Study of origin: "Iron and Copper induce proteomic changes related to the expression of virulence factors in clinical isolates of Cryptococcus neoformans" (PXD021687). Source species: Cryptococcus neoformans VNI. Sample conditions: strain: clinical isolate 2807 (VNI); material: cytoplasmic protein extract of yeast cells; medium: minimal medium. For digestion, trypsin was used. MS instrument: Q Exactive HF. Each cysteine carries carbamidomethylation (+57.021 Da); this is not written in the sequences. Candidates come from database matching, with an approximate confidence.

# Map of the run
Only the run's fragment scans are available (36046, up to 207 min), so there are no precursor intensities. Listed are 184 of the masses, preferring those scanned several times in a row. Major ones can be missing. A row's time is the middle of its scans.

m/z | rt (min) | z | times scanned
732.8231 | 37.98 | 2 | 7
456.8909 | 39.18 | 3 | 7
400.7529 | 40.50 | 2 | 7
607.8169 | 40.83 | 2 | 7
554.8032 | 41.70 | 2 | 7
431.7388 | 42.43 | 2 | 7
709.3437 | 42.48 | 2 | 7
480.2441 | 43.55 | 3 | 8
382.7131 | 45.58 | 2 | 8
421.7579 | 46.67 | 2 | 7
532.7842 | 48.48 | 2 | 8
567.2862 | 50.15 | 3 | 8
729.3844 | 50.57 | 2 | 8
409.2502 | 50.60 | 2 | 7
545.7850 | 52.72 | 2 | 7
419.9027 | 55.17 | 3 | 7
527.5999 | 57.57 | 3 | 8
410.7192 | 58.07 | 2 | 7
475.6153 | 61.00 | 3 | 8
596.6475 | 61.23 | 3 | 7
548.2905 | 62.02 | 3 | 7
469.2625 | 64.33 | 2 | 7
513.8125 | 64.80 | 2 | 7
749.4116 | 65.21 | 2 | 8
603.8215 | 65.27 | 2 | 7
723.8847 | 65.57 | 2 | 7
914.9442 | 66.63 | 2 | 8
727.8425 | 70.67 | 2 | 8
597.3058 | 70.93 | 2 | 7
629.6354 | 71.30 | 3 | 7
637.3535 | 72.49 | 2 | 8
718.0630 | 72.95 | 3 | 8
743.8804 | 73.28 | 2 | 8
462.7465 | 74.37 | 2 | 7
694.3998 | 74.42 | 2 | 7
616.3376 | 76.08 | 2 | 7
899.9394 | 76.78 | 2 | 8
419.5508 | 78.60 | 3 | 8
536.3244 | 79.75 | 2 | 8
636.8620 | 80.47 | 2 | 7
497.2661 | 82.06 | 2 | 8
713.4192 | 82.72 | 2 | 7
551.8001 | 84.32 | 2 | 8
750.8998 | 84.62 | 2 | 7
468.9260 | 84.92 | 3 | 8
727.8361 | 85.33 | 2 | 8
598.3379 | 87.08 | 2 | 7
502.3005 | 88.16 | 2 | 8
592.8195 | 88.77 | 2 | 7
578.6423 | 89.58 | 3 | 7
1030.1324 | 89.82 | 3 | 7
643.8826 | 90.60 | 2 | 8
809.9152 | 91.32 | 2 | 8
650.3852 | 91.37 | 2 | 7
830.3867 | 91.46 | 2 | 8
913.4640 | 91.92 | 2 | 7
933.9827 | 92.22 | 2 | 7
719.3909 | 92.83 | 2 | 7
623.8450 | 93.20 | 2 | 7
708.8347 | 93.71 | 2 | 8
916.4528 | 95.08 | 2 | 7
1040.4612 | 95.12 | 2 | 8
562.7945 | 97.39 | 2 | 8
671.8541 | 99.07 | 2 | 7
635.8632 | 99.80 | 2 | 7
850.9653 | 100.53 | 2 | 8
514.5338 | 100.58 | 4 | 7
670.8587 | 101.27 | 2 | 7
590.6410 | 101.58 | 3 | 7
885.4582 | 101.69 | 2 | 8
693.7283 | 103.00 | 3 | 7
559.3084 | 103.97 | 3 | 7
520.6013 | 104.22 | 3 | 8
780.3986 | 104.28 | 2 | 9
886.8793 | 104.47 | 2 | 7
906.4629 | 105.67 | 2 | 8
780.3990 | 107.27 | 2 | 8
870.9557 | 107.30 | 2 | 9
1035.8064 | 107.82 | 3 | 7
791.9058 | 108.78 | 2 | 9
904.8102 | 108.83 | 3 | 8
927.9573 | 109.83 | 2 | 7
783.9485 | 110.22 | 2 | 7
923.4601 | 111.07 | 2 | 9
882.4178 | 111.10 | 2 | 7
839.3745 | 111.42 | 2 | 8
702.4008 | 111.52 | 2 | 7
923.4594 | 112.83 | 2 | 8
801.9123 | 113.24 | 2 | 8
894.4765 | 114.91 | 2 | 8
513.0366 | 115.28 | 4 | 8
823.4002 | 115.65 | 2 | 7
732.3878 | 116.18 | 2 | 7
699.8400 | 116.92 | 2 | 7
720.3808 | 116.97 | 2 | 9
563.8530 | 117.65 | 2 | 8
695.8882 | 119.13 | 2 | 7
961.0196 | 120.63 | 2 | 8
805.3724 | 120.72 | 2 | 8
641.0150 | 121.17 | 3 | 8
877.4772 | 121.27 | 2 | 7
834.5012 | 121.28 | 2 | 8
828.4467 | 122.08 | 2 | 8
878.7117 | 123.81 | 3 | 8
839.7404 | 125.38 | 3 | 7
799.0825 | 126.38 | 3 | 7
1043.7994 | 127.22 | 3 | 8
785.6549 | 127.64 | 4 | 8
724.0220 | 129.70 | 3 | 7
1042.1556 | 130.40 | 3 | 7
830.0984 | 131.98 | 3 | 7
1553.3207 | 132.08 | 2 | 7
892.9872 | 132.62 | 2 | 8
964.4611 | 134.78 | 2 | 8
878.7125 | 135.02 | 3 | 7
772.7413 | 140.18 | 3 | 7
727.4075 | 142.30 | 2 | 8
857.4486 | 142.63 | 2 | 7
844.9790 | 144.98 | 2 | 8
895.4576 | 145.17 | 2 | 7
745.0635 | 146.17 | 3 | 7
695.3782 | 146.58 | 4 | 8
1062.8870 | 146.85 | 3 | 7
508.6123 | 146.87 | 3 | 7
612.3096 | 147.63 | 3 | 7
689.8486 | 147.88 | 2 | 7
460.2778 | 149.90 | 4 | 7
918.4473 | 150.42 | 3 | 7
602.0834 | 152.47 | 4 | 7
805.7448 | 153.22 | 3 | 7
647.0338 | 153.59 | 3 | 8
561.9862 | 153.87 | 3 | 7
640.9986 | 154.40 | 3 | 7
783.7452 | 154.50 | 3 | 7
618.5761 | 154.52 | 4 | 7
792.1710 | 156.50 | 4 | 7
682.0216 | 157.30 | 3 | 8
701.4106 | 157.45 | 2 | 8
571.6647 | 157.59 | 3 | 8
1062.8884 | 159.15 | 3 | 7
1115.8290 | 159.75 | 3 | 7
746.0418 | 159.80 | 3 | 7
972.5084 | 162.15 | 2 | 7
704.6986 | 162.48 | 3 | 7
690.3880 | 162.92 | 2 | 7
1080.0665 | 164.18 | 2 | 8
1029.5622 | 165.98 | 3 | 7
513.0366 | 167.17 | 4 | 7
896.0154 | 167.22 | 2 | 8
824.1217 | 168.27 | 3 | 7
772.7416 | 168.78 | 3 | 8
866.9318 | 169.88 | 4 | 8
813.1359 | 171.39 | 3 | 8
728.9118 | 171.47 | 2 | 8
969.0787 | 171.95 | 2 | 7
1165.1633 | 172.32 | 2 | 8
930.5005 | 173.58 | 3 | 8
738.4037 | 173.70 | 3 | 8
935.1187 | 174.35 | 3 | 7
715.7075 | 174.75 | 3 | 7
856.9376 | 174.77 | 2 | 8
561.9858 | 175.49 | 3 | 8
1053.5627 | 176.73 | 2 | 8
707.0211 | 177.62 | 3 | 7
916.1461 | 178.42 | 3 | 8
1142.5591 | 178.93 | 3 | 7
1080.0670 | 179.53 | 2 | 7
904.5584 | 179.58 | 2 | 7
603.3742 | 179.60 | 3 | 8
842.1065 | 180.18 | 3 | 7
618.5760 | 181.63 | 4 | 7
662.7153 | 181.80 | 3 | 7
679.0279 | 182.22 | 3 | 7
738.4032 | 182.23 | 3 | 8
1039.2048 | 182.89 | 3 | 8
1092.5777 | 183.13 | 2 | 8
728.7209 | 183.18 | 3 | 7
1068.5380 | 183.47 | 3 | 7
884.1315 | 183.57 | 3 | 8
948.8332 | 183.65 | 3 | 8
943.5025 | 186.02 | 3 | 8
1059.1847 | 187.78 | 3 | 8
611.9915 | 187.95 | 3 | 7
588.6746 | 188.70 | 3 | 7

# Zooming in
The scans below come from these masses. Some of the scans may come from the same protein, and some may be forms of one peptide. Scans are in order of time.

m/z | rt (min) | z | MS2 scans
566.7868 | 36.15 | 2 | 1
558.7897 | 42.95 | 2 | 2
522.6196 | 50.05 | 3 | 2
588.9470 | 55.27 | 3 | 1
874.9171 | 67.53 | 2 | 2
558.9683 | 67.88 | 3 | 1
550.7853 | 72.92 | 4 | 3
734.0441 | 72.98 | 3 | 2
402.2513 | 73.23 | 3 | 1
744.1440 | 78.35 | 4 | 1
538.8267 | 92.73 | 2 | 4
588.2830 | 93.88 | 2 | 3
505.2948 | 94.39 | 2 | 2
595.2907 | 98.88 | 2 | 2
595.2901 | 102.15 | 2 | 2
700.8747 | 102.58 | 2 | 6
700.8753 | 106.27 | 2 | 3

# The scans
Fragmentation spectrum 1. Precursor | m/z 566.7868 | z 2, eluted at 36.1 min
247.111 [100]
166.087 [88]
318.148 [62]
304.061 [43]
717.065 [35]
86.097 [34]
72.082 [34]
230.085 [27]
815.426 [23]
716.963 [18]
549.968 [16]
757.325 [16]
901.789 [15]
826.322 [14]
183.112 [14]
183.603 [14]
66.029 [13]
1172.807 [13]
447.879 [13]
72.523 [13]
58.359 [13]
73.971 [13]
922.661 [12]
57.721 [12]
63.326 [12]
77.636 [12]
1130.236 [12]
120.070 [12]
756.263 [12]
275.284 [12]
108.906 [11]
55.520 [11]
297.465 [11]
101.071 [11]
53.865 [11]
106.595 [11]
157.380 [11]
Fragment assignments: y8 (815.426) | b2 +VM[Oxidation] (247.111) | b3 +A (318.148) | b2-CH4SO (183.112) | imm. V (72.082) | imm. L/I (86.097) | imm. Q (101.071)
Interpretation: VM[Oxidation]APAGLDQSK, tentative, 60%
Source protein: Fatty acid synthase subunit beta, fungi type (CNAG_02099, J9VVH4), if the peptide is right

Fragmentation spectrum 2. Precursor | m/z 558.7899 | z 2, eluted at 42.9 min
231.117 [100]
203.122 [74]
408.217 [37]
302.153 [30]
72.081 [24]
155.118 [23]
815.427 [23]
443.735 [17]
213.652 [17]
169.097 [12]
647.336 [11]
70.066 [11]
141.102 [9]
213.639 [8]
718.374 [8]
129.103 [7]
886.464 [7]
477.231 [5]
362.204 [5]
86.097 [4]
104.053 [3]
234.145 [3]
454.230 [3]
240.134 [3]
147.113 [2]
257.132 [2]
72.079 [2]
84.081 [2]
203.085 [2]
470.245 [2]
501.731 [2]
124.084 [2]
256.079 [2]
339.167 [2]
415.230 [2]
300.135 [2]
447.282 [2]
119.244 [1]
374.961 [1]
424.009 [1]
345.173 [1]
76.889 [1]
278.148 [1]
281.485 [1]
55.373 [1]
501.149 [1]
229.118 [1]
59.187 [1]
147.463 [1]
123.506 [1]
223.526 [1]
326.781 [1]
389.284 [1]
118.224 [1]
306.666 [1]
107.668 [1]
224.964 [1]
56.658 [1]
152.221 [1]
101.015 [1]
Fragment assignments: y1 +K (147.113) | y2 +S (234.145) | y3 +Q (362.204) | y4 +D (477.231) | y6 +GL (647.336) | y7 +A (718.374) | y8 +P (815.427) | y8 2+ (408.217) | y9 +A (886.464) | y9 2+ (443.735) | b2 +VM (231.117) | b3 +A (302.153) | b5 +PA (470.245) | y1-H2O (129.103) | y3-NH3 (345.173) | a2 (203.122) | int(AP-CO) (141.102) | int(AP) (169.097) | int(MA) (203.085) | int(LD) (229.118) | int(APA) (240.134) | int(MAP) (300.135) | int(PAGLD) (454.230) | imm. P (70.066) | imm. V (72.081) | imm. K-NH3 (84.081) | imm. L/I (86.097) | imm. M (104.053)
Interpretation: VMAPAGLDQSK, confident, 99%
Source protein: Fatty acid synthase subunit beta, fungi type (CNAG_02099, J9VVH4)

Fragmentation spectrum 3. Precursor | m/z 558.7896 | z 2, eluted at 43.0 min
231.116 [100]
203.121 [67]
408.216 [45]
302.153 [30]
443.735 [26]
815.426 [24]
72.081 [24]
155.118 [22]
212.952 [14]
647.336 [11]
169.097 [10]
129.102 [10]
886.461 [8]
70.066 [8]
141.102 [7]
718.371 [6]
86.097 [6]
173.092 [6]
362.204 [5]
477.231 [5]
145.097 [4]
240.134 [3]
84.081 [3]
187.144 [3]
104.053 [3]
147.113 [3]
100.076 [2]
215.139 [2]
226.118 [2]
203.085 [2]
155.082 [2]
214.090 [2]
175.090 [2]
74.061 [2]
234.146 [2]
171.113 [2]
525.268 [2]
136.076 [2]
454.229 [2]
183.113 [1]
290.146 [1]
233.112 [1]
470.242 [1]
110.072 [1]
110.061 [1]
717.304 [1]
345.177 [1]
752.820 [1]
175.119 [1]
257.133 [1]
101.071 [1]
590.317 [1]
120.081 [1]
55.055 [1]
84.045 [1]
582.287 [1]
Same precursor as scan 2 and at about the same time. Shared peaks include scan 2's y3, y4, y6, y7, y8, y8 2+, y9 and y9 2+.
Fragment assignments: y1 +K (147.113) | y2 +S (234.146) | y3 +Q (362.204) | y4 +D (477.231) | y5 +L (590.317) | y6 +G (647.336) | y7 +A (718.371) | y8 +P (815.426) | y8 2+ (408.216) | y9 +A (886.461) | y9 2+ (443.735) | b2 +VM (231.116) | b3 +A (302.153) | b5 +PA (470.242) | y1-H2O (129.102) | y3-NH3 (345.177) | a2 (203.121) | int(AP-CO) (141.102) | int(AP) (169.097) | int(GL) (171.113) | int(MA-CO) (175.090) | int(MA) (203.085) | int(PAG) (226.118) | int(APA) (240.134) | int(PAGLD) (454.229) | int(PAGLDQ) (582.287) | imm. P (70.066) | imm. V (72.081) | imm. Q-NH3 (84.045) | imm. K-NH3 (84.081) | imm. L/I (86.097) | imm. Q (101.071) | imm. M (104.053)
Interpretation: VMAPAGLDQSK, confident, 99%
Source protein: Fatty acid synthase subunit beta, fungi type (CNAG_02099, J9VVH4)

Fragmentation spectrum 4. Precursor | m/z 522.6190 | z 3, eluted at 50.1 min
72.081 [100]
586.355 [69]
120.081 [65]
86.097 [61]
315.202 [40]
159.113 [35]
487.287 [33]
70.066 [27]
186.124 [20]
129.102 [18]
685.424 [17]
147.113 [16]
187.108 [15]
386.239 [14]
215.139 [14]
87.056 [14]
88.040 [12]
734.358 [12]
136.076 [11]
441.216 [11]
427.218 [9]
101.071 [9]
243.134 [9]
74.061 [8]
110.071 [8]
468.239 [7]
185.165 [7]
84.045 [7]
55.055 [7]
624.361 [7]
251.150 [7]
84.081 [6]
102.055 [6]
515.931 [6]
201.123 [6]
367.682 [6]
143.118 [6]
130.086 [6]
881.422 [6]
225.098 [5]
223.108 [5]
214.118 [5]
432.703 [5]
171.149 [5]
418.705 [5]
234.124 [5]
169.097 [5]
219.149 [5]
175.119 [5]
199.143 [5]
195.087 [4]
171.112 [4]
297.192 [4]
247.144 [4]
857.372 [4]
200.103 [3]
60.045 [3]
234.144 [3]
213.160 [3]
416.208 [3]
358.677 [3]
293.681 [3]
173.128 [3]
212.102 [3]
Fragment assignments: y1 +K (147.113) | y1 2+ (74.061) | y3 +PA (315.202) | y4 +A (386.239) | y5 +T (487.287) | y6 +V (586.355) | y6 2+ (293.681) | y7 +V (685.424) | b2 +LH (251.150) | b7 (734.358) | b7 2+ (367.682) | b8 +F (881.422) | b8 2+ (441.216) | y1-H2O (129.102) | y1-NH3 (130.086) | y2-NH3 (201.123) | y3-H2O (297.192) | b7-H2O 2+ (358.677) | b8-NH3 2+ (432.703) | int(AP) (169.097) | int(VV-CO) (171.149) | int(VV) (199.143) | int(FV-CO) (219.149) | int(FV) (247.144) | imm. P (70.066) | imm. V (72.081) | imm. K-NH3 (84.081) | imm. L/I (86.097) | imm. N (87.056) | imm. H (110.071) | imm. F (120.081)
Interpretation: LHNGPTNFVVTAPAK, confident, 99%
Source protein: Fatty acid synthase subunit beta, fungi type (CNAG_02099, J9VVH4)

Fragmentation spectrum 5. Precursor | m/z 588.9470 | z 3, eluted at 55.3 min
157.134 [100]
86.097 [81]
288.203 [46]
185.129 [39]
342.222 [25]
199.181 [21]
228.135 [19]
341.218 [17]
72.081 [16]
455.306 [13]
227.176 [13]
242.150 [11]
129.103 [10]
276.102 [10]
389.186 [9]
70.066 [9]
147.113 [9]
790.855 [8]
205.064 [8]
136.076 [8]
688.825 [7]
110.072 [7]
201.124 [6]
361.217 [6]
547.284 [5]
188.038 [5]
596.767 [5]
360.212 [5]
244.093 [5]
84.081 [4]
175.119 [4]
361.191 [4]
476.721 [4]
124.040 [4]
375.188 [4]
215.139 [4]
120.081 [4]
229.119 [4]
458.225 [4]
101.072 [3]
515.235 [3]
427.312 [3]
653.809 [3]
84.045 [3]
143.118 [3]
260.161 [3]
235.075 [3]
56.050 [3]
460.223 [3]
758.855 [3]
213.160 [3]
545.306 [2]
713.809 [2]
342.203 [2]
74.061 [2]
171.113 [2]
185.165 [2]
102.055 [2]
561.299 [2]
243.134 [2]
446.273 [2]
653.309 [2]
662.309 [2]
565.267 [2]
Fragment assignments: y1 +R (175.119) | y2 +L (288.203) | y5 +GSD (547.284) | y6 +D (662.309) | y9 2+ +HTE (515.235) | y10 2+ +Y (596.767) | y11 2+ +I (653.309) | y12 2+ +A (688.825) | y14 2+ +GM[Oxidation] (790.855) | y15 3+ +L (565.267) | b2 +AL (185.129) | b3 +G (242.150) | b4 +M[Oxidation] (389.186) | b5 +A (460.223) | y14-CH4SO 2+ (758.855) | a2 (157.134) | a4 (361.191) | int(LG-CO) (143.118) | int(LG) (171.113) | int(DL-CO) (201.124) | int(GM[Oxidation]) (205.064) | int(DL) (229.119) | int(GM[Oxidation]A) (276.102) | imm. T (74.061) | imm. E-H2O (84.045) | imm. L/I (86.097) | imm. E (102.055) | imm. H (110.072) | imm. Y (136.076) | y11 2+ 13C (653.809)
Interpretation: ALGM[Oxidation]AIYHTEDGSDLR, confident, 99%
Source protein: Fatty acid synthase subunit beta, fungi type (CNAG_02099, J9VVH4)

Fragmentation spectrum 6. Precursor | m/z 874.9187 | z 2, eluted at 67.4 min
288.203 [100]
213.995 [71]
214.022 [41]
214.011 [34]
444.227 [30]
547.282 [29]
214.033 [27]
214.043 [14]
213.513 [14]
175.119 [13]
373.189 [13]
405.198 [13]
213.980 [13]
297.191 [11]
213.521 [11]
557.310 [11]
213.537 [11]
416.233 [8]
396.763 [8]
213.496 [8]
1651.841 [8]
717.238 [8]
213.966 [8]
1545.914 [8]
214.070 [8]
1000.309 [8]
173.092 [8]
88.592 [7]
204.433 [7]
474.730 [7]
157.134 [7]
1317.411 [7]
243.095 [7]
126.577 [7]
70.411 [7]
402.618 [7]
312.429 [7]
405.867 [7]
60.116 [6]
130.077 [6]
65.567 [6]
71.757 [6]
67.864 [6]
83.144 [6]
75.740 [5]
Against scan 5, this peptide measures about 16.00 Da lighter. Recurring here: scan 5's y1, y2 and y5. Shifted by that mass: that scan's b4 to 373.189, b5 to 444.227.
Fragment assignments: y1 +R (175.119) | y2 +L (288.203) | y5 +GSD (547.282) | b4 (373.189) | b5 +A (444.227) | b6 +I (557.310) | a2 (157.134) | a5 (416.233)
Interpretation: ALGMAIYHTEDGSDLR, fairly confident, 90%
Source protein: Fatty acid synthase subunit beta, fungi type (CNAG_02099, J9VVH4)

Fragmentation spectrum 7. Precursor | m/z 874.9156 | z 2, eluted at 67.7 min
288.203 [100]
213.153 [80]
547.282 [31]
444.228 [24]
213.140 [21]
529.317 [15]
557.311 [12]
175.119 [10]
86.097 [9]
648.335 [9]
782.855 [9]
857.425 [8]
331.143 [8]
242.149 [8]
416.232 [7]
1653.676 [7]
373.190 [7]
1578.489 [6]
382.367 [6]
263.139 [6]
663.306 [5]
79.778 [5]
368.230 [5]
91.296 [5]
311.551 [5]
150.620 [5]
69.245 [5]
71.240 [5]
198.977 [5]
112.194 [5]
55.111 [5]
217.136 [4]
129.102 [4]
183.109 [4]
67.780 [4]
Same precursor as scan 6 and at about the same time. Recurring here: that scan's b4, b5, b6, y1, y2 and y5.
Fragment assignments: y1 +R (175.119) | y2 +L (288.203) | y5 +GSD (547.282) | y14 2+ (782.855) | b3 +ALG (242.149) | b4 +M (373.190) | b5 +A (444.228) | b6 +I (557.311) | b8 +YH (857.425) | a5 (416.232) | a6 (529.317) | imm. L/I (86.097)
Interpretation: ALGMAIYHTEDGSDLR, confident, 99%
Source protein: Fatty acid synthase subunit beta, fungi type (CNAG_02099, J9VVH4)

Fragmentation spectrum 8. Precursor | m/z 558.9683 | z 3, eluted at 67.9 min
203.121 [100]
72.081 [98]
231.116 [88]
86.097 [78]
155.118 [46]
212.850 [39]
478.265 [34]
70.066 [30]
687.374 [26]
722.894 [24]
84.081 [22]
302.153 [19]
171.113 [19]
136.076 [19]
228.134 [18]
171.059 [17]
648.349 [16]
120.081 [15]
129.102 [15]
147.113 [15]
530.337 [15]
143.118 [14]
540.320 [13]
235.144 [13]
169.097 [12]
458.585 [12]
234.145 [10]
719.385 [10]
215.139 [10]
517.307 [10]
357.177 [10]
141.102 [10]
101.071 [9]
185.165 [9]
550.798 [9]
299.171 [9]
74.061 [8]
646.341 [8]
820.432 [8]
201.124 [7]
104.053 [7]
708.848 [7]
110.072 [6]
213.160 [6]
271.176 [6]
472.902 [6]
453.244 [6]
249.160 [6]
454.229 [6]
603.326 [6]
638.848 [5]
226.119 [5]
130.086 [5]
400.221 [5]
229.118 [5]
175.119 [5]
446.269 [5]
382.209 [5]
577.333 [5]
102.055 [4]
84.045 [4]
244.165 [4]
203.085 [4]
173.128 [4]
Compared with scan 2, this peptide measures about 558.32 Da heavier. Recurring here: scan 2's b2, b3, y1 and y2. Shifted by that mass, divided by the ion's charge: that scan's y8 2+ to 687.374 (y13 2+ here), y9 2+ to 722.894 (y14 2+ here).
Fragment assignments: y1 +K (147.113) | y1 2+ (74.061) | y2 +S (234.145) | y4 +PF (478.265) | y5 +V (577.333) | y11 2+ (603.326) | y12 2+ +A (638.848) | y13 2+ +P (687.374) | y13 3+ (458.585) | y14 2+ +A (722.894) | b2 +VM (231.116) | b3 +A (302.153) | y1-H2O (129.102) | y1-NH3 (130.086) | a2 (203.121) | int(AP-CO) (141.102) | int(GL-CO) (143.118) | int(AP) (169.097) | int(GL) (171.113) | int(LD-CO) (201.124) | int(MA) (203.085) | int(PAG) (226.119) | int(LD) (229.118) | int(LDQ) (357.177) | int(PAGLD) (454.229) | imm. P (70.066) | imm. V (72.081) | imm. Q-NH3 (84.045) | imm. K-NH3 (84.081) | imm. L/I (86.097) | imm. Q (101.071) | imm. M (104.053) | imm. F (120.081)
Interpretation: VMAPAGLDQSKVPFSK, confident, 99%
Source protein: Fatty acid synthase subunit beta, fungi type (CNAG_02099, J9VVH4)
Probable second peptide in the scan: GGLATAMALSAR (2+), giving y1 (175.119) | b3 (228.134) | b4 (299.171) | b5 (400.221) | y4 (446.269) | y5 (517.307) | y6 (648.349) | y7 (719.385) | y8 (820.432)

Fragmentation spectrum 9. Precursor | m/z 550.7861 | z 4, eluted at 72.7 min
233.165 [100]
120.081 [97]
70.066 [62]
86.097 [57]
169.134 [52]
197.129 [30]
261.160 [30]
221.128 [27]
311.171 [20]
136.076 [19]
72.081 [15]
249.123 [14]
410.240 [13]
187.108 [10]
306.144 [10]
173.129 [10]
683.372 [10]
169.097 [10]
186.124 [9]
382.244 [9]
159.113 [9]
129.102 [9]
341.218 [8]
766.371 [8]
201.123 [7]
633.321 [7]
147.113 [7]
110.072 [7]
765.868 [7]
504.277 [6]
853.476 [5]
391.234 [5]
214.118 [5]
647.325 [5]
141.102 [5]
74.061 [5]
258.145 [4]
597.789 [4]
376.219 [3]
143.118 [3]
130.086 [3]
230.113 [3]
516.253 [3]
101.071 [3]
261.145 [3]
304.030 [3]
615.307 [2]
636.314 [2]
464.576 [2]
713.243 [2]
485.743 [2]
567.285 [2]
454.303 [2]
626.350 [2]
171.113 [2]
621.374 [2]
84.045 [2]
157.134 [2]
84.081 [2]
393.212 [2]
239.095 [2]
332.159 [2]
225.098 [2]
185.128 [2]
Fragment assignments: y1 +K (147.113) | y1 2+ (74.061) | y3 +TQ (376.219) | y5 +GA (504.277) | y6 +E (633.321) | y10 2+ (567.285) | y13 2+ +PYH (765.868) | y17 3+ (647.325) | y17 4+ (485.743) | b2 +FL (261.160) | y1-H2O (129.102) | y1-NH3 (130.086) | y2-NH3 (258.145) | y6-H2O (615.307) | a2 (233.165) | int(PV-CO) (169.134) | int(VN-CO) (186.124) | int(PV) (197.129) | int(VN) (214.118) | int(HS) (225.098) | int(TQ) (230.113) | int(PVN) (311.171) | int(PVNV) (410.240) | imm. P (70.066) | imm. V (72.081) | imm. E-H2O (84.045) | imm. K-NH3 (84.081) | imm. L/I (86.097) | imm. Q (101.071) | imm. H (110.072) | imm. F (120.081) | imm. Y (136.076) | y13 2+ 13C (766.371)
Interpretation: FLPVNVPYHSHYLEGATQK, fairly confident, 90%
Source protein: Fatty acid synthase subunit beta, fungi type (CNAG_02099, J9VVH4)
Probable second peptide in the scan: TFGIGGDLPPK (2+), giving b2 (249.123) | b3 (306.144) | y3 (341.218) | y4 (454.303) | y6 (626.350) | y7 (683.372) | y9 (853.476)

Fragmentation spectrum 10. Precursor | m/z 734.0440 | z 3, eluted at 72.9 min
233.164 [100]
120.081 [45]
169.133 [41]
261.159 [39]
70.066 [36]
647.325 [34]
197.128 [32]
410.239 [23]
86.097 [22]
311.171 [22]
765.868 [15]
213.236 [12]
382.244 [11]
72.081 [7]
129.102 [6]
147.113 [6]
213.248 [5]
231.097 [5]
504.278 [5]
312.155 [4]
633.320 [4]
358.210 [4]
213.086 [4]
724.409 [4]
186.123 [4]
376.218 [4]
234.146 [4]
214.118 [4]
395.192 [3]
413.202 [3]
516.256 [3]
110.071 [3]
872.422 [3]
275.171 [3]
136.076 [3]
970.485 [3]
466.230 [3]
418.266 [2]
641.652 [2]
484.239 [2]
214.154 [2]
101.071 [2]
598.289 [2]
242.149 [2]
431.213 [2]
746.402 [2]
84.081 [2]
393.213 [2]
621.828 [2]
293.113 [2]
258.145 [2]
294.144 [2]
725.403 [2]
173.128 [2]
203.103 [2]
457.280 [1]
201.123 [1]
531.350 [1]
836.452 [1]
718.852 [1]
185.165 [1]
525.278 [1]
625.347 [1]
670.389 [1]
The same neutral mass as scan 9, in a different charge state and at about the same time. Shared peaks include that scan's b2, y1, y3, y5, y6, y13 2+ and y17 3+.
Fragment assignments: y1 +K (147.113) | y2 +Q (275.171) | y3 +T (376.218) | y5 +GA (504.278) | y6 +E (633.320) | y7 +L (746.402) | y13 2+ (765.868) | y15 2+ +NV (872.422) | y17 2+ +PV (970.485) | y17 3+ (647.325) | b2 +FL (261.159) | b3 +P (358.210) | b4 +V (457.280) | b6 +NV (670.389) | y1-H2O (129.102) | y2-NH3 (258.145) | b9-H2O 2+ (525.278) | b12-H2O 2+ (718.852) | a2 (233.164) | int(PV-CO) (169.133) | int(VN-CO) (186.123) | int(PV) (197.128) | int(VN) (214.118) | int(PVN) (311.171) | int(PVNV) (410.239) | imm. P (70.066) | imm. V (72.081) | imm. K-NH3 (84.081) | imm. L/I (86.097) | imm. Q (101.071) | imm. H (110.071) | imm. F (120.081) | imm. Y (136.076)
Interpretation: FLPVNVPYHSHYLEGATQK, confident, 99%
Source protein: Fatty acid synthase subunit beta, fungi type (CNAG_02099, J9VVH4)
Probable second peptide in the scan: ETVTAESSMIALSK (2+), giving b2 (231.097) | y2 (234.146) | y4 (418.266) | b4 (431.213) | y5 (531.350) | y8 (836.452)

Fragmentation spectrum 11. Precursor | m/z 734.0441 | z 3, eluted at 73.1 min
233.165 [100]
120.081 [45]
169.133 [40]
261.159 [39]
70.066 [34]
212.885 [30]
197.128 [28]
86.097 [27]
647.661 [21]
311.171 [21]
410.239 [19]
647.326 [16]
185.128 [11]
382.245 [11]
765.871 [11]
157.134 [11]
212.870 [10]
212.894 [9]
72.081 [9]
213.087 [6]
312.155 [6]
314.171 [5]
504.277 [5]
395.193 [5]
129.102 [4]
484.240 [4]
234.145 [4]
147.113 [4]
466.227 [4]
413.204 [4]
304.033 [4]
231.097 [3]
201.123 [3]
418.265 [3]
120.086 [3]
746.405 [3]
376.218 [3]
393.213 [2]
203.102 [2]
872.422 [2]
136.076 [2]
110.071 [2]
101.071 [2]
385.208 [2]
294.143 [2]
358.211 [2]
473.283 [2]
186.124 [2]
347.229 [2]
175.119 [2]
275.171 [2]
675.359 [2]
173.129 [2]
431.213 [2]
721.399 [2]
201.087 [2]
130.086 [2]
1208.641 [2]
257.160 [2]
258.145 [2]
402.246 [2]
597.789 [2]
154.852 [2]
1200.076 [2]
The same precursor as scan 10 and at about the same time. The peaks in common include scan 10's y1, y2, y3, y5, y7, y13 2+, y15 2+ and y17 3+.
Fragment assignments: y1 +K (147.113) | y2 +Q (275.171) | y3 +T (376.218) | y5 +GA (504.277) | y7 +LE (746.405) | y13 2+ (765.871) | y15 2+ +NV (872.422) | y17 3+ +PV (647.326) | b2 +FL (261.159) | b3 +P (358.211) | y1-H2O (129.102) | y1-NH3 (130.086) | y2-H2O (257.160) | y2-NH3 (258.145) | a2 (233.165) | int(PV-CO) (169.133) | int(PV) (197.128) | int(PVN) (311.171) | int(PVNV) (410.239) | imm. P (70.066) | imm. V (72.081) | imm. L/I (86.097) | imm. Q (101.071) | imm. H (110.071) | imm. F (120.081) | imm. Y (136.076) | y17 3+ 13C (647.661)
Interpretation: FLPVNVPYHSHYLEGATQK, confident, 99%
Source protein: Fatty acid synthase subunit beta, fungi type (CNAG_02099, J9VVH4)

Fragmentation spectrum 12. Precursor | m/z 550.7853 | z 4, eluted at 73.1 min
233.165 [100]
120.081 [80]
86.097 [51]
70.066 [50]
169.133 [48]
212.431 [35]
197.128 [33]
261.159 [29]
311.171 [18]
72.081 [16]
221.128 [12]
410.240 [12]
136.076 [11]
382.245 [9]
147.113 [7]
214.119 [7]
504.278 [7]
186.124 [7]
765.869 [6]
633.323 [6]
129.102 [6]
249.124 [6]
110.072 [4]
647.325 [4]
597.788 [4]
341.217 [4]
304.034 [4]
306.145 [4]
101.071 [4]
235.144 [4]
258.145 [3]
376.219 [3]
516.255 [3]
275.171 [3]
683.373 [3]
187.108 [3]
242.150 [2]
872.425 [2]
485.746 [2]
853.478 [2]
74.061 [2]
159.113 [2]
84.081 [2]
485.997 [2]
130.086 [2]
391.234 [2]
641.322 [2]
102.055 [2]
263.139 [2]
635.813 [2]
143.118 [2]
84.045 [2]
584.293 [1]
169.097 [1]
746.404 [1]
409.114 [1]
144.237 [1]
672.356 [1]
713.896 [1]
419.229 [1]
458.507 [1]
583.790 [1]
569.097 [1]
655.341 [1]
Same neutral mass as scan 11, at another charge and at about the same time. Shared peaks include that scan's y1, y2, y3, y5, y7, y13 2+, y15 2+ and y17 3+.
Fragment assignments: y1 +K (147.113) | y1 2+ (74.061) | y2 +Q (275.171) | y3 +T (376.219) | y5 +GA (504.278) | y6 +E (633.323) | y7 +L (746.404) | y11 2+ (635.813) | y13 2+ +PY (765.869) | y15 2+ +NV (872.425) | y17 3+ +PV (647.325) | y17 4+ (485.746) | b2 +FL (261.159) | y1-H2O (129.102) | y1-NH3 (130.086) | y2-NH3 (258.145) | a2 (233.165) | int(PV-CO) (169.133) | int(VN-CO) (186.124) | int(PV) (197.128) | int(VN) (214.119) | int(PVN) (311.171) | int(PVNV) (410.240) | imm. P (70.066) | imm. V (72.081) | imm. E-H2O (84.045) | imm. K-NH3 (84.081) | imm. L/I (86.097) | imm. Q (101.071) | imm. E (102.055) | imm. H (110.072) | imm. F (120.081) | imm. Y (136.076) | y17 4+ 13C (485.997)
Interpretation: FLPVNVPYHSHYLEGATQK, confident, 99%
Source protein: Fatty acid synthase subunit beta, fungi type (CNAG_02099, J9VVH4)

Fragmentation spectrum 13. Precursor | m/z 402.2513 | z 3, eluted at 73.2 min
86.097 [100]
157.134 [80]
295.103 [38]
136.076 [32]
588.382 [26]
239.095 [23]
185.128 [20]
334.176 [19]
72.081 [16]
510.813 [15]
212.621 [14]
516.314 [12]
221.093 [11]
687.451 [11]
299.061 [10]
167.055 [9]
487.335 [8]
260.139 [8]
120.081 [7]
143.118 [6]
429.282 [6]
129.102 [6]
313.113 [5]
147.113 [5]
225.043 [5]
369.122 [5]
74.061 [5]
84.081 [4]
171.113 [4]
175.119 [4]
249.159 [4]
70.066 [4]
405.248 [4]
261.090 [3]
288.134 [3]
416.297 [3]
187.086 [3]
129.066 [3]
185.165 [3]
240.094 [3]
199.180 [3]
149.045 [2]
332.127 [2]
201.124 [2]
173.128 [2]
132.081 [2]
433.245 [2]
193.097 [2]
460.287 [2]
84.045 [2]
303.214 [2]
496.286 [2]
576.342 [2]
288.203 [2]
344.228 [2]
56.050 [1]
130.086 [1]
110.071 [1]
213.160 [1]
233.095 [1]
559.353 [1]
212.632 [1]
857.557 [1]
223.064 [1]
Fragment assignments: y1 +K (147.113) | y1 2+ (74.061) | y2 +R (303.214) | y3 +L (416.297) | y4 +A (487.335) | y5 +T (588.382) | y6 +V (687.451) | y6 2+ (344.228) | y8 +GL (857.557) | y8 2+ (429.282) | y9 2+ +Y (510.813) | b2 +AL (185.128) | y1-H2O (129.102) | y1-NH3 (130.086) | a2 (157.134) | int(GL-CO) (143.118) | int(GL) (171.113) | int(VT-CO) (173.128) | int(LV-CO) (185.165) | int(YG-CO) (193.097) | int(VT) (201.124) | int(LV) (213.160) | int(YG) (221.093) | int(LYG) (334.176) | int(YGLV) (433.245) | imm. V (72.081) | imm. K-NH3 (84.081) | imm. L/I (86.097) | imm. Y (136.076)
Interpretation: ALYGLVTALRK, confident, 99%
Source protein: Fatty acid synthase subunit beta, fungi type (CNAG_02099, J9VVH4)

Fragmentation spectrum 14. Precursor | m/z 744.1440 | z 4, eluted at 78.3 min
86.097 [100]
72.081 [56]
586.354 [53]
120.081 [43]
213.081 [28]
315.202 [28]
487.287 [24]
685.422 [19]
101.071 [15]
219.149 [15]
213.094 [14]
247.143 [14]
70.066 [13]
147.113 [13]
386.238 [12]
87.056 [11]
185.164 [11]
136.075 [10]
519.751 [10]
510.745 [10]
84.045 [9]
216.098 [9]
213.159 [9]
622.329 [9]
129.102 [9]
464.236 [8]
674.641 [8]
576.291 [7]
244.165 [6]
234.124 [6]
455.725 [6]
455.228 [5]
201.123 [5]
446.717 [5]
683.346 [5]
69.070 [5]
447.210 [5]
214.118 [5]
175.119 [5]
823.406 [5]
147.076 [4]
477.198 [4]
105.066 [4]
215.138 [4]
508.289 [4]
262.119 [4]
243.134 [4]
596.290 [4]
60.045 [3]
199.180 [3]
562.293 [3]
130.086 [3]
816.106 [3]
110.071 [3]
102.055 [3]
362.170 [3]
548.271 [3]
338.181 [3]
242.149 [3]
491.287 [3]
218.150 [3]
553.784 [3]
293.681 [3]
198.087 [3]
Relative to scan 4, the neutral mass is about 1407.71 Da heavier. Shared peaks include scan 4's y1, y3, y4, y5, y6, y6 2+ and y7.
Fragment assignments: y1 +K (147.113) | y2 +A (218.150) | y3 +P (315.202) | y4 +A (386.238) | y5 +T (487.287) | y6 +V (586.354) | y6 2+ (293.681) | y7 +V (685.422) | b2 +VN (214.118) | b6 (622.329) | b8 +SN (823.406) | b9 2+ +S (455.725) | b10 2+ +Q (519.751) | b11 2+ +I (576.291) | y1-H2O (129.102) | y1-NH3 (130.086) | y2-NH3 (201.123) | b9-H2O 2+ (446.717) | b9-NH3 2+ (447.210) | b10-H2O 2+ (510.745) | b12-NH3 2+ (596.290) | int(SQ-H2O) (198.087) | int(SQ) (216.098) | int(FV-CO) (219.149) | int(NF-CO) (234.124) | int(QI) (242.149) | int(FV) (247.143) | int(NF) (262.119) | int(SHL) (338.181) | imm. S (60.045) | imm. P (70.066) | imm. V (72.081) | imm. Q-NH3 (84.045) | imm. L/I (86.097) | imm. N (87.056) | imm. Q (101.071) | imm. H (110.071) | imm. F (120.081)
Interpretation: VNSHLASNSQIGISLHNGPTNFVVTAPAK, fairly confident, 90%
Source protein: Fatty acid synthase subunit beta, fungi type (CNAG_02099, J9VVH4)

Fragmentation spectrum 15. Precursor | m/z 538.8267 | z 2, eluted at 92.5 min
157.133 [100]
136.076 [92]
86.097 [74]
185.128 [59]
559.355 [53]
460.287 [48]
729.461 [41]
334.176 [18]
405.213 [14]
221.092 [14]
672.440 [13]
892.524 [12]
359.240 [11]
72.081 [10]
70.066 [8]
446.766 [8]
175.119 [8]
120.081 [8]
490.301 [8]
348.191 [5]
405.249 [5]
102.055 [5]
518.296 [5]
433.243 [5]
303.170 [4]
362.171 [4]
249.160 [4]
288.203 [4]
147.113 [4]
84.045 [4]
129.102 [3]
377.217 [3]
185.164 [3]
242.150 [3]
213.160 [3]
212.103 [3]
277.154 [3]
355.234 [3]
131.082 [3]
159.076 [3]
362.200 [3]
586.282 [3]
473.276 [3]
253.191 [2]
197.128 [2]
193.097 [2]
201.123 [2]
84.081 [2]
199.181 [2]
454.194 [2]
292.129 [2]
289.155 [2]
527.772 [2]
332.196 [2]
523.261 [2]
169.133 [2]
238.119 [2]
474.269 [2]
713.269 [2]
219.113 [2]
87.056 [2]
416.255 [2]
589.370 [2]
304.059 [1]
Relative to scan 13, the neutral mass is about 128.09 Da lighter. The peaks in common include scan 13's b2. Moved by the same mass: scan 13's y2 to 175.119 (y1 here), y3 to 288.203 (y2 here), y4 to 359.240 (y3 here), y5 to 460.287 (y4 here), y6 to 559.355 (y5 here).
Fragment assignments: y1 +R (175.119) | y2 +L (288.203) | y3 +A (359.240) | y4 +T (460.287) | y5 +V (559.355) | y6 +L (672.440) | y7 +G (729.461) | y8 +Y (892.524) | y8 2+ (446.766) | b2 +AL (185.128) | b3 +Y (348.191) | b4 +G (405.213) | b5 +L (518.296) | a2 (157.133) | a4 (377.217) | a5 (490.301) | int(LV-CO) (185.164) | int(YG-CO) (193.097) | int(VT) (201.123) | int(LV) (213.160) | int(YG) (221.092) | int(LY-CO) (249.160) | int(LY) (277.154) | int(LYG) (334.176) | int(YGLV) (433.243) | imm. V (72.081) | imm. L/I (86.097) | imm. Y (136.076)
Interpretation: ALYGLVTALR, confident, 99%
Source protein: Fatty acid synthase subunit beta, fungi type (CNAG_02099, J9VVH4)

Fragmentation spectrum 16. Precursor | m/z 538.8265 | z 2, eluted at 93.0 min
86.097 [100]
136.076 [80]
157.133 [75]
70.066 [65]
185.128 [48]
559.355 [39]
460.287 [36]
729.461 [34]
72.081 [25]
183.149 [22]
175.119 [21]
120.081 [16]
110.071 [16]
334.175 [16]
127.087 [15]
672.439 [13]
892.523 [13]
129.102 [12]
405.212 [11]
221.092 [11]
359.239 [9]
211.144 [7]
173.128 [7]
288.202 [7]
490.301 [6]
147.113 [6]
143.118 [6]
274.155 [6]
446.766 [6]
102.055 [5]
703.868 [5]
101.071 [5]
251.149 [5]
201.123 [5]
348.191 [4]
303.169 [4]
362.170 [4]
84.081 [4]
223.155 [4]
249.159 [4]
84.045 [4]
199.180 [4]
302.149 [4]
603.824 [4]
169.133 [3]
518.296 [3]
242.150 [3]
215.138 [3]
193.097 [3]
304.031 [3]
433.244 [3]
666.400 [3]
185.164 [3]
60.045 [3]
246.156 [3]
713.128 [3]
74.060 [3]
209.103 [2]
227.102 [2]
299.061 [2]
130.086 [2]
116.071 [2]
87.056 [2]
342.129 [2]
Same precursor as scan 15. Shared peaks include scan 15's y2, y3, y4, y5, y6, y7, y8 and y8 2+.
Fragment assignments: y1 +R (175.119) | y2 +L (288.202) | y3 +A (359.239) | y4 +T (460.287) | y5 +V (559.355) | y6 +L (672.439) | y7 +G (729.461) | y8 +Y (892.523) | y8 2+ (446.766) | b2 +AL (185.128) | b3 +Y (348.191) | b4 +G (405.212) | b5 +L (518.296) | a2 (157.133) | a5 (490.301) | int(VT-CO) (173.128) | int(YG-CO) (193.097) | int(VT) (201.123) | int(YG) (221.092) | int(LYG) (334.175) | int(YGLV) (433.244) | imm. V (72.081) | imm. T (74.060) | imm. L/I (86.097) | imm. Y (136.076)
Interpretation: ALYGLVTALR, confident, 99%
Source protein: Fatty acid synthase subunit beta, fungi type (CNAG_02099, J9VVH4)

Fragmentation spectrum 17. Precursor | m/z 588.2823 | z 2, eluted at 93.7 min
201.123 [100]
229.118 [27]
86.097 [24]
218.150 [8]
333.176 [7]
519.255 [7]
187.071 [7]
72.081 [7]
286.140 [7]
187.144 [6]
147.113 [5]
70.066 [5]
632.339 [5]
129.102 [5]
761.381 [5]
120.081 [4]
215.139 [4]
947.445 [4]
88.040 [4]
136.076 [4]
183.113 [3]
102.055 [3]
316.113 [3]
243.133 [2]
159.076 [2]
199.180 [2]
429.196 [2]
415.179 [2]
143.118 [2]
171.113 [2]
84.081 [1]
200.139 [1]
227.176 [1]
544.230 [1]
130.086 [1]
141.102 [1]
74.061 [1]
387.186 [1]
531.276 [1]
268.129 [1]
Fragment assignments: y1 +K (147.113) | y2 +A (218.150) | y3 +D (333.176) | y4 +W (519.255) | y5 +L (632.339) | y6 +E (761.381) | y8 +GE (947.445) | b2 +DL (229.118) | b3 +G (286.140) | b4 +E (415.179) | y1-H2O (129.102) | y1-NH3 (130.086) | y2-H2O (200.139) | b3-H2O (268.129) | a1 (88.040) | a2 (201.123) | a4 (387.186) | int(LG-CO) (143.118) | int(GE-CO) (159.076) | int(LG) (171.113) | int(GE) (187.071) | int(EL-CO) (215.139) | int(EL) (243.133) | int(GEE) (316.113) | int(LGEE) (429.196) | imm. K-NH3 (84.081) | imm. L/I (86.097) | imm. E (102.055)
Interpretation: DLGEELWDAK, confident, 99%
Source protein: Fatty acid synthase subunit beta, fungi type (CNAG_02099, J9VVH4)

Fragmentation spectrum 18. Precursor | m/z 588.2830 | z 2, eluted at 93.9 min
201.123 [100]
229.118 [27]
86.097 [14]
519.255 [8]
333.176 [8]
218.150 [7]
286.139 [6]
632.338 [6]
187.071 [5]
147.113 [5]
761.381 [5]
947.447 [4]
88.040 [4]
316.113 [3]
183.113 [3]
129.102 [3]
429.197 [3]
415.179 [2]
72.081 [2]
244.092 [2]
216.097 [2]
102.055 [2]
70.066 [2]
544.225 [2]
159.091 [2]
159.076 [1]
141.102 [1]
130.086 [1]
Same precursor as scan 17 and at about the same time. Shared peaks include scan 17's b4, y1, y2, y3, y4, y5, y6 and y8.
Fragment assignments: y1 +K (147.113) | y2 +A (218.150) | y3 +D (333.176) | y4 +W (519.255) | y5 +L (632.338) | y6 +E (761.381) | y8 +GE (947.447) | b2 +DL (229.118) | b3 +G (286.139) | b4 +E (415.179) | b5 +E (544.225) | y1-H2O (129.102) | y1-NH3 (130.086) | a1 (88.040) | a2 (201.123) | int(GE-CO) (159.076) | int(GE) (187.071) | int(GEE) (316.113) | int(LGEE) (429.197) | imm. L/I (86.097) | imm. E (102.055) | imm. W (159.091)
Interpretation: DLGEELWDAK, confident, 99%
Source protein: Fatty acid synthase subunit beta, fungi type (CNAG_02099, J9VVH4)

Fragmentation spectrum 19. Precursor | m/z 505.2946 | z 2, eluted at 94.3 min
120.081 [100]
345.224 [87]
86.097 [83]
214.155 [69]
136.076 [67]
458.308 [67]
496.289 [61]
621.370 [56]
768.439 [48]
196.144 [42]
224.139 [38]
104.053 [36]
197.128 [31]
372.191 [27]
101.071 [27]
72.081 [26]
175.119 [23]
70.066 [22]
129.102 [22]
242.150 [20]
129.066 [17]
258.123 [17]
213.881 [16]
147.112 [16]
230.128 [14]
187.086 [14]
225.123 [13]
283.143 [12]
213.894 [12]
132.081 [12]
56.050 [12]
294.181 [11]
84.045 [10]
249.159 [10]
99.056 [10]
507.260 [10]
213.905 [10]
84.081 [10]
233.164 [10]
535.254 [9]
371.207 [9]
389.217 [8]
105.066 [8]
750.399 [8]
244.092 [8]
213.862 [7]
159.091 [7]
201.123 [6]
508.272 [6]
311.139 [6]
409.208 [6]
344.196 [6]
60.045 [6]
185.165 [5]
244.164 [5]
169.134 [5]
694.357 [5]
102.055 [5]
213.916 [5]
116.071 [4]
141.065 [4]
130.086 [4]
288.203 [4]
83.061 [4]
Fragment assignments: y1 +R (175.119) | y2 +L (288.203) | y3 +G (345.224) | y4 +I (458.308) | y5 +Y (621.370) | y6 +F (768.439) | b2 +QL (242.150) | b3 +F (389.217) | b2-H2O (224.139) | b2-NH3 (225.123) | b3-H2O (371.207) | b3-NH3 (372.191) | b4-NH3 (535.254) | a1 (101.071) | a2 (214.155) | parent-H2O 2+ (496.289) | int(FY-CO) (283.143) | int(FY) (311.139) | imm. Q-NH3 (84.045) | imm. L/I (86.097) | imm. F (120.081) | imm. Y (136.076)
Interpretation: QLFYIGLR, confident, 99%
Source protein: Fatty acid synthase subunit beta, fungi type (CNAG_02099, J9VVH4)

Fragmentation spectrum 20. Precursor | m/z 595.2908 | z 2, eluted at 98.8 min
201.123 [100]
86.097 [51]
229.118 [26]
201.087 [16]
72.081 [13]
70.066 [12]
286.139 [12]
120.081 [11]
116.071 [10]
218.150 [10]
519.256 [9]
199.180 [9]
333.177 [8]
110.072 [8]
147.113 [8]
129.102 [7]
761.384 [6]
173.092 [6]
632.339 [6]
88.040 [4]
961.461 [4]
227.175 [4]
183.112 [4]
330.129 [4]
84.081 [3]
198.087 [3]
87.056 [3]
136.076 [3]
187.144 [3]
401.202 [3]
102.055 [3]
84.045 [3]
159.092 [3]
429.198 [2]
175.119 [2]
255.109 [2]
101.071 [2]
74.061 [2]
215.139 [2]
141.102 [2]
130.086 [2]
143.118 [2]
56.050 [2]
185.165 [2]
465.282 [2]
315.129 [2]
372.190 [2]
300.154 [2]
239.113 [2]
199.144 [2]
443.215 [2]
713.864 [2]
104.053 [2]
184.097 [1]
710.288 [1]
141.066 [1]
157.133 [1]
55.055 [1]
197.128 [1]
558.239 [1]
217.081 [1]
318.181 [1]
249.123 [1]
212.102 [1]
Against scan 18, the neutral mass is about 14.02 Da heavier. Shared peaks include that scan's b2, b3, y1, y2, y3, y4, y5 and y6. Moved by the same mass: scan 18's b4 to 429.198, b5 to 558.239, y8 to 961.461.
Fragment assignments: y1 +K (147.113) | y2 +A (218.150) | y3 +D (333.177) | y4 +W (519.256) | y5 +L (632.339) | y6 +E (761.384) | y8 +GE[Methyl] (961.461) | b2 +DL (229.118) | b3 +G (286.139) | b4 +E[Methyl] (429.198) | b5 +E (558.239) | y1-H2O (129.102) | y1-NH3 (130.086) | y6-H2O 2+ (372.190) | a1 (88.040) | a2 (201.123) | a4 (401.202) | int(GE[Methyl]-CO) (173.092) | int(GE[Methyl]) (201.087) | int(GE[Methyl]E) (330.129) | int(LGE[Methyl]E) (443.215) | imm. E-H2O (84.045) | imm. K-NH3 (84.081) | imm. L/I (86.097) | imm. E (102.055) | imm. W (159.092)
Interpretation: DLGE[Methyl]ELWDAK, fairly confident, 90%
Source protein: Fatty acid synthase subunit beta, fungi type (CNAG_02099, J9VVH4)

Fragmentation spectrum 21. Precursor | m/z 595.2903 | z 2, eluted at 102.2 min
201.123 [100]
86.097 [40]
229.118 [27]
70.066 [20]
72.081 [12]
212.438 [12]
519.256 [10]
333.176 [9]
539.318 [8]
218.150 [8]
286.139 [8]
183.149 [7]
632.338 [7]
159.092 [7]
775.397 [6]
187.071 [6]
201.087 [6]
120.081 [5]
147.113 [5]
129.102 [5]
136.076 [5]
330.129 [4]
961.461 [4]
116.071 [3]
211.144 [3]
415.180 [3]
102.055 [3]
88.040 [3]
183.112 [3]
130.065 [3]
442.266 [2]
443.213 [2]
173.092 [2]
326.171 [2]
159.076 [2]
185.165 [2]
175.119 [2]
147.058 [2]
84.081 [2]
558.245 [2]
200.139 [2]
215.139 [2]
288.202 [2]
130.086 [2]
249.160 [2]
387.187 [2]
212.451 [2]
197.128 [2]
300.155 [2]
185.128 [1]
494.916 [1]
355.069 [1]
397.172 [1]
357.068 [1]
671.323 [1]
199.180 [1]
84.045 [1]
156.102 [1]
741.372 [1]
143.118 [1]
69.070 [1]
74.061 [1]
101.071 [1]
The same precursor as scan 20, but 3 min later. A modification may sit on another residue here, which would move the fragments between the two sites. The peaks in common include scan 20's b3, b5, y1, y2, y3, y4, y5 and y8.
Fragment assignments: y1 +K (147.113) | y2 +A (218.150) | y3 +D (333.176) | y4 +W (519.256) | y5 +L (632.338) | y6 +E[Methyl] (775.397) | y8 +GE (961.461) | b2 +DL (229.118) | b3 +G (286.139) | b4 +E (415.180) | b5 +E[Methyl] (558.245) | b6 +L (671.323) | y1-H2O (129.102) | y1-NH3 (130.086) | y2-H2O (200.139) | b4-H2O (397.172) | a1 (88.040) | a2 (201.123) | a4 (387.187) | int(GE-CO) (159.076) | int(GE) (187.071) | int(LGE) (300.155) | int(GEE[Methyl]) (330.129) | int(LGEE[Methyl]) (443.213) | imm. E-H2O (84.045) | imm. K-NH3 (84.081) | imm. L/I (86.097) | imm. E (102.055) | imm. W (159.092)
Interpretation: DLGEE[Methyl]LWDAK, fairly confident, 90%
Source protein: Fatty acid synthase subunit beta, fungi type (CNAG_02099, J9VVH4)

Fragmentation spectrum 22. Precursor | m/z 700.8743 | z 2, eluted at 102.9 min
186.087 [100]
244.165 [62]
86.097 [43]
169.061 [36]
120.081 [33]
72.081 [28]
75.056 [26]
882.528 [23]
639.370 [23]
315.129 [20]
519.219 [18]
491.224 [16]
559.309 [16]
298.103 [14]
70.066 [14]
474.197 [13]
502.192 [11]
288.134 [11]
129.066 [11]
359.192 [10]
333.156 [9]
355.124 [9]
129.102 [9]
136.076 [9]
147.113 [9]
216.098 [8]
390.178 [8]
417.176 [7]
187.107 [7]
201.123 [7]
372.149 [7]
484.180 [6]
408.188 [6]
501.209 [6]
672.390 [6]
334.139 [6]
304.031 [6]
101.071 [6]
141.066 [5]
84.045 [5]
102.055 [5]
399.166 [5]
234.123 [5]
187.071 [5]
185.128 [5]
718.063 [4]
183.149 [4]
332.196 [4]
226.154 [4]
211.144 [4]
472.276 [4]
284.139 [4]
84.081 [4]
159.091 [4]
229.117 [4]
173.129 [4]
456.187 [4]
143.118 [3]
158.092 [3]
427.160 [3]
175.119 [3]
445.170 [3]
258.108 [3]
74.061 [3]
Fragment assignments: y1 +K (147.113) | y2 +P (244.165) | y3 +D (359.192) | y4 +I (472.276) | y5 +S (559.309) | y6 +L (672.390) | y8 +PL (882.528) | b2 +GQ (186.087) | b3 +E (315.129) | b4 +G (372.149) | b5 +F (519.219) | y1-H2O (129.102) | y2-H2O (226.154) | b2-NH3 (169.061) | b3-NH3 (298.103) | b4-NH3 (355.124) | b5-H2O (501.209) | b5-NH3 (502.192) | a2 (158.092) | a5 (491.224) | int(LS-CO) (173.129) | int(PL-CO) (183.149) | int(EG) (187.071) | int(LS) (201.123) | int(PL) (211.144) | int(ID) (229.117) | int(QE) (258.108) | int(EGF) (334.139) | int(PLLSID) (639.370) | imm. P (70.066) | imm. E-H2O (84.045) | imm. K-NH3 (84.081) | imm. L/I (86.097) | imm. Q (101.071) | imm. E (102.055) | imm. F (120.081)
Interpretation: GQEGFPLLSIDPK, confident, 99%
Source protein: Fatty acid synthase subunit beta, fungi type (CNAG_02099, J9VVH4)

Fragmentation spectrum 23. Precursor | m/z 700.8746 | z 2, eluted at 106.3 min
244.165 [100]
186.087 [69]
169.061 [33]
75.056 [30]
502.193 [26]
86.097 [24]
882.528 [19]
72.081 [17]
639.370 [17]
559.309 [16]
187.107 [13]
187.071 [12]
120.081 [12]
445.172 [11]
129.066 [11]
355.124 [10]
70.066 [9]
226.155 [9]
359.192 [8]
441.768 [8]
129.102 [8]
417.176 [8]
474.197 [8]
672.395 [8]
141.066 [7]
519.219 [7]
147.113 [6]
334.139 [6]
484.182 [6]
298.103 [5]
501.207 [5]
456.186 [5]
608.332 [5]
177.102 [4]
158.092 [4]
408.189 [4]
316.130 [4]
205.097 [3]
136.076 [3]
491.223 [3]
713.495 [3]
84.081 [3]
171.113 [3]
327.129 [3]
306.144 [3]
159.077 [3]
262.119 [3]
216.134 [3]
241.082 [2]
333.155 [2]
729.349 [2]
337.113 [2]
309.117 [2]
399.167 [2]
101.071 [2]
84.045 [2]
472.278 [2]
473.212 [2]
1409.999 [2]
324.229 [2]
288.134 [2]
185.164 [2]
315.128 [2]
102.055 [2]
The same precursor as scan 22, but 3 min later. Shared peaks include that scan's b5, y1, y2, y3, y4, y5, y6 and y8.
Fragment assignments: y1 +K (147.113) | y2 +P (244.165) | y3 +D (359.192) | y4 +I (472.278) | y5 +S (559.309) | y6 +L (672.395) | y8 +PL (882.528) | y8 2+ (441.768) | y11 2+ +EGF (608.332) | b2 +GQ (186.087) | b3 +E (315.128) | b5 +GF (519.219) | b7 +PL (729.349) | y1-H2O (129.102) | y2-H2O (226.155) | b2-NH3 (169.061) | b3-NH3 (298.103) | b4-NH3 (355.124) | b5-H2O (501.207) | b5-NH3 (502.193) | a2 (158.092) | a5 (491.223) | int(EG-CO) (159.077) | int(GF-CO) (177.102) | int(EG) (187.071) | int(GF) (205.097) | int(EGF-H2O) (316.130) | int(PLL) (324.229) | int(EGF) (334.139) | int(PLLSID) (639.370) | imm. P (70.066) | imm. E-H2O (84.045) | imm. K-NH3 (84.081) | imm. L/I (86.097) | imm. Q (101.071) | imm. E (102.055) | imm. F (120.081)
Interpretation: GQEGFPLLSIDPK, confident, 99%
Source protein: Fatty acid synthase subunit beta, fungi type (CNAG_02099, J9VVH4)

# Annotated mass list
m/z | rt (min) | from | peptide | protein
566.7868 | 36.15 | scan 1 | VM[Oxidation]APAGLDQSK (uncertain) | Fatty acid synthase subunit beta, fungi type (J9VVH4), if the peptide is right
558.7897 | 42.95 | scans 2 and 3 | VMAPAGLDQSK | Fatty acid synthase subunit beta, fungi type (J9VVH4)
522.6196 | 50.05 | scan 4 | LHNGPTNFVVTAPAK | Fatty acid synthase subunit beta, fungi type (J9VVH4)
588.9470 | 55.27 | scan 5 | ALGM[Oxidation]AIYHTEDGSDLR | Fatty acid synthase subunit beta, fungi type (J9VVH4)
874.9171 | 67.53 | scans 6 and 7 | ALGMAIYHTEDGSDLR | Fatty acid synthase subunit beta, fungi type (J9VVH4)
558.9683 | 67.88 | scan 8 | VMAPAGLDQSKVPFSK | Fatty acid synthase subunit beta, fungi type (J9VVH4)
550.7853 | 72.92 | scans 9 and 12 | FLPVNVPYHSHYLEGATQK | Fatty acid synthase subunit beta, fungi type (J9VVH4)
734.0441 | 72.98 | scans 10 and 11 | FLPVNVPYHSHYLEGATQK | Fatty acid synthase subunit beta, fungi type (J9VVH4)
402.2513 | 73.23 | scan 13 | ALYGLVTALRK | Fatty acid synthase subunit beta, fungi type (J9VVH4)
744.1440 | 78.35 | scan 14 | VNSHLASNSQIGISLHNGPTNFVVTAPAK | Fatty acid synthase subunit beta, fungi type (J9VVH4)
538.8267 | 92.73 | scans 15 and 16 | ALYGLVTALR | Fatty acid synthase subunit beta, fungi type (J9VVH4)
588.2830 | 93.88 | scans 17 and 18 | DLGEELWDAK | Fatty acid synthase subunit beta, fungi type (J9VVH4)
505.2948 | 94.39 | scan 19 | QLFYIGLR | Fatty acid synthase subunit beta, fungi type (J9VVH4)
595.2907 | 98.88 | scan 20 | DLGE[Methyl]ELWDAK | Fatty acid synthase subunit beta, fungi type (J9VVH4)
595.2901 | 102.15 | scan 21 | DLGEE[Methyl]LWDAK | Fatty acid synthase subunit beta, fungi type (J9VVH4)
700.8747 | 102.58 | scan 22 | GQEGFPLLSIDPK | Fatty acid synthase subunit beta, fungi type (J9VVH4)
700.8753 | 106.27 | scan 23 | GQEGFPLLSIDPK | Fatty acid synthase subunit beta, fungi type (J9VVH4)

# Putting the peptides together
- Scans 2, 3, 4, 5, 6, 7, 8, 9, 10, 11, 12, 13, 14, 15, 16, 17, 18, 19, 20, 21, 22 and 23: 11 peptides of Fatty acid synthase subunit beta, fungi type (CNAG_02099, J9VVH4). These scans cover residues 317-337, 371-426, 435-453 and 457-482 of its 2514 residues. Scan 1 may belong here too.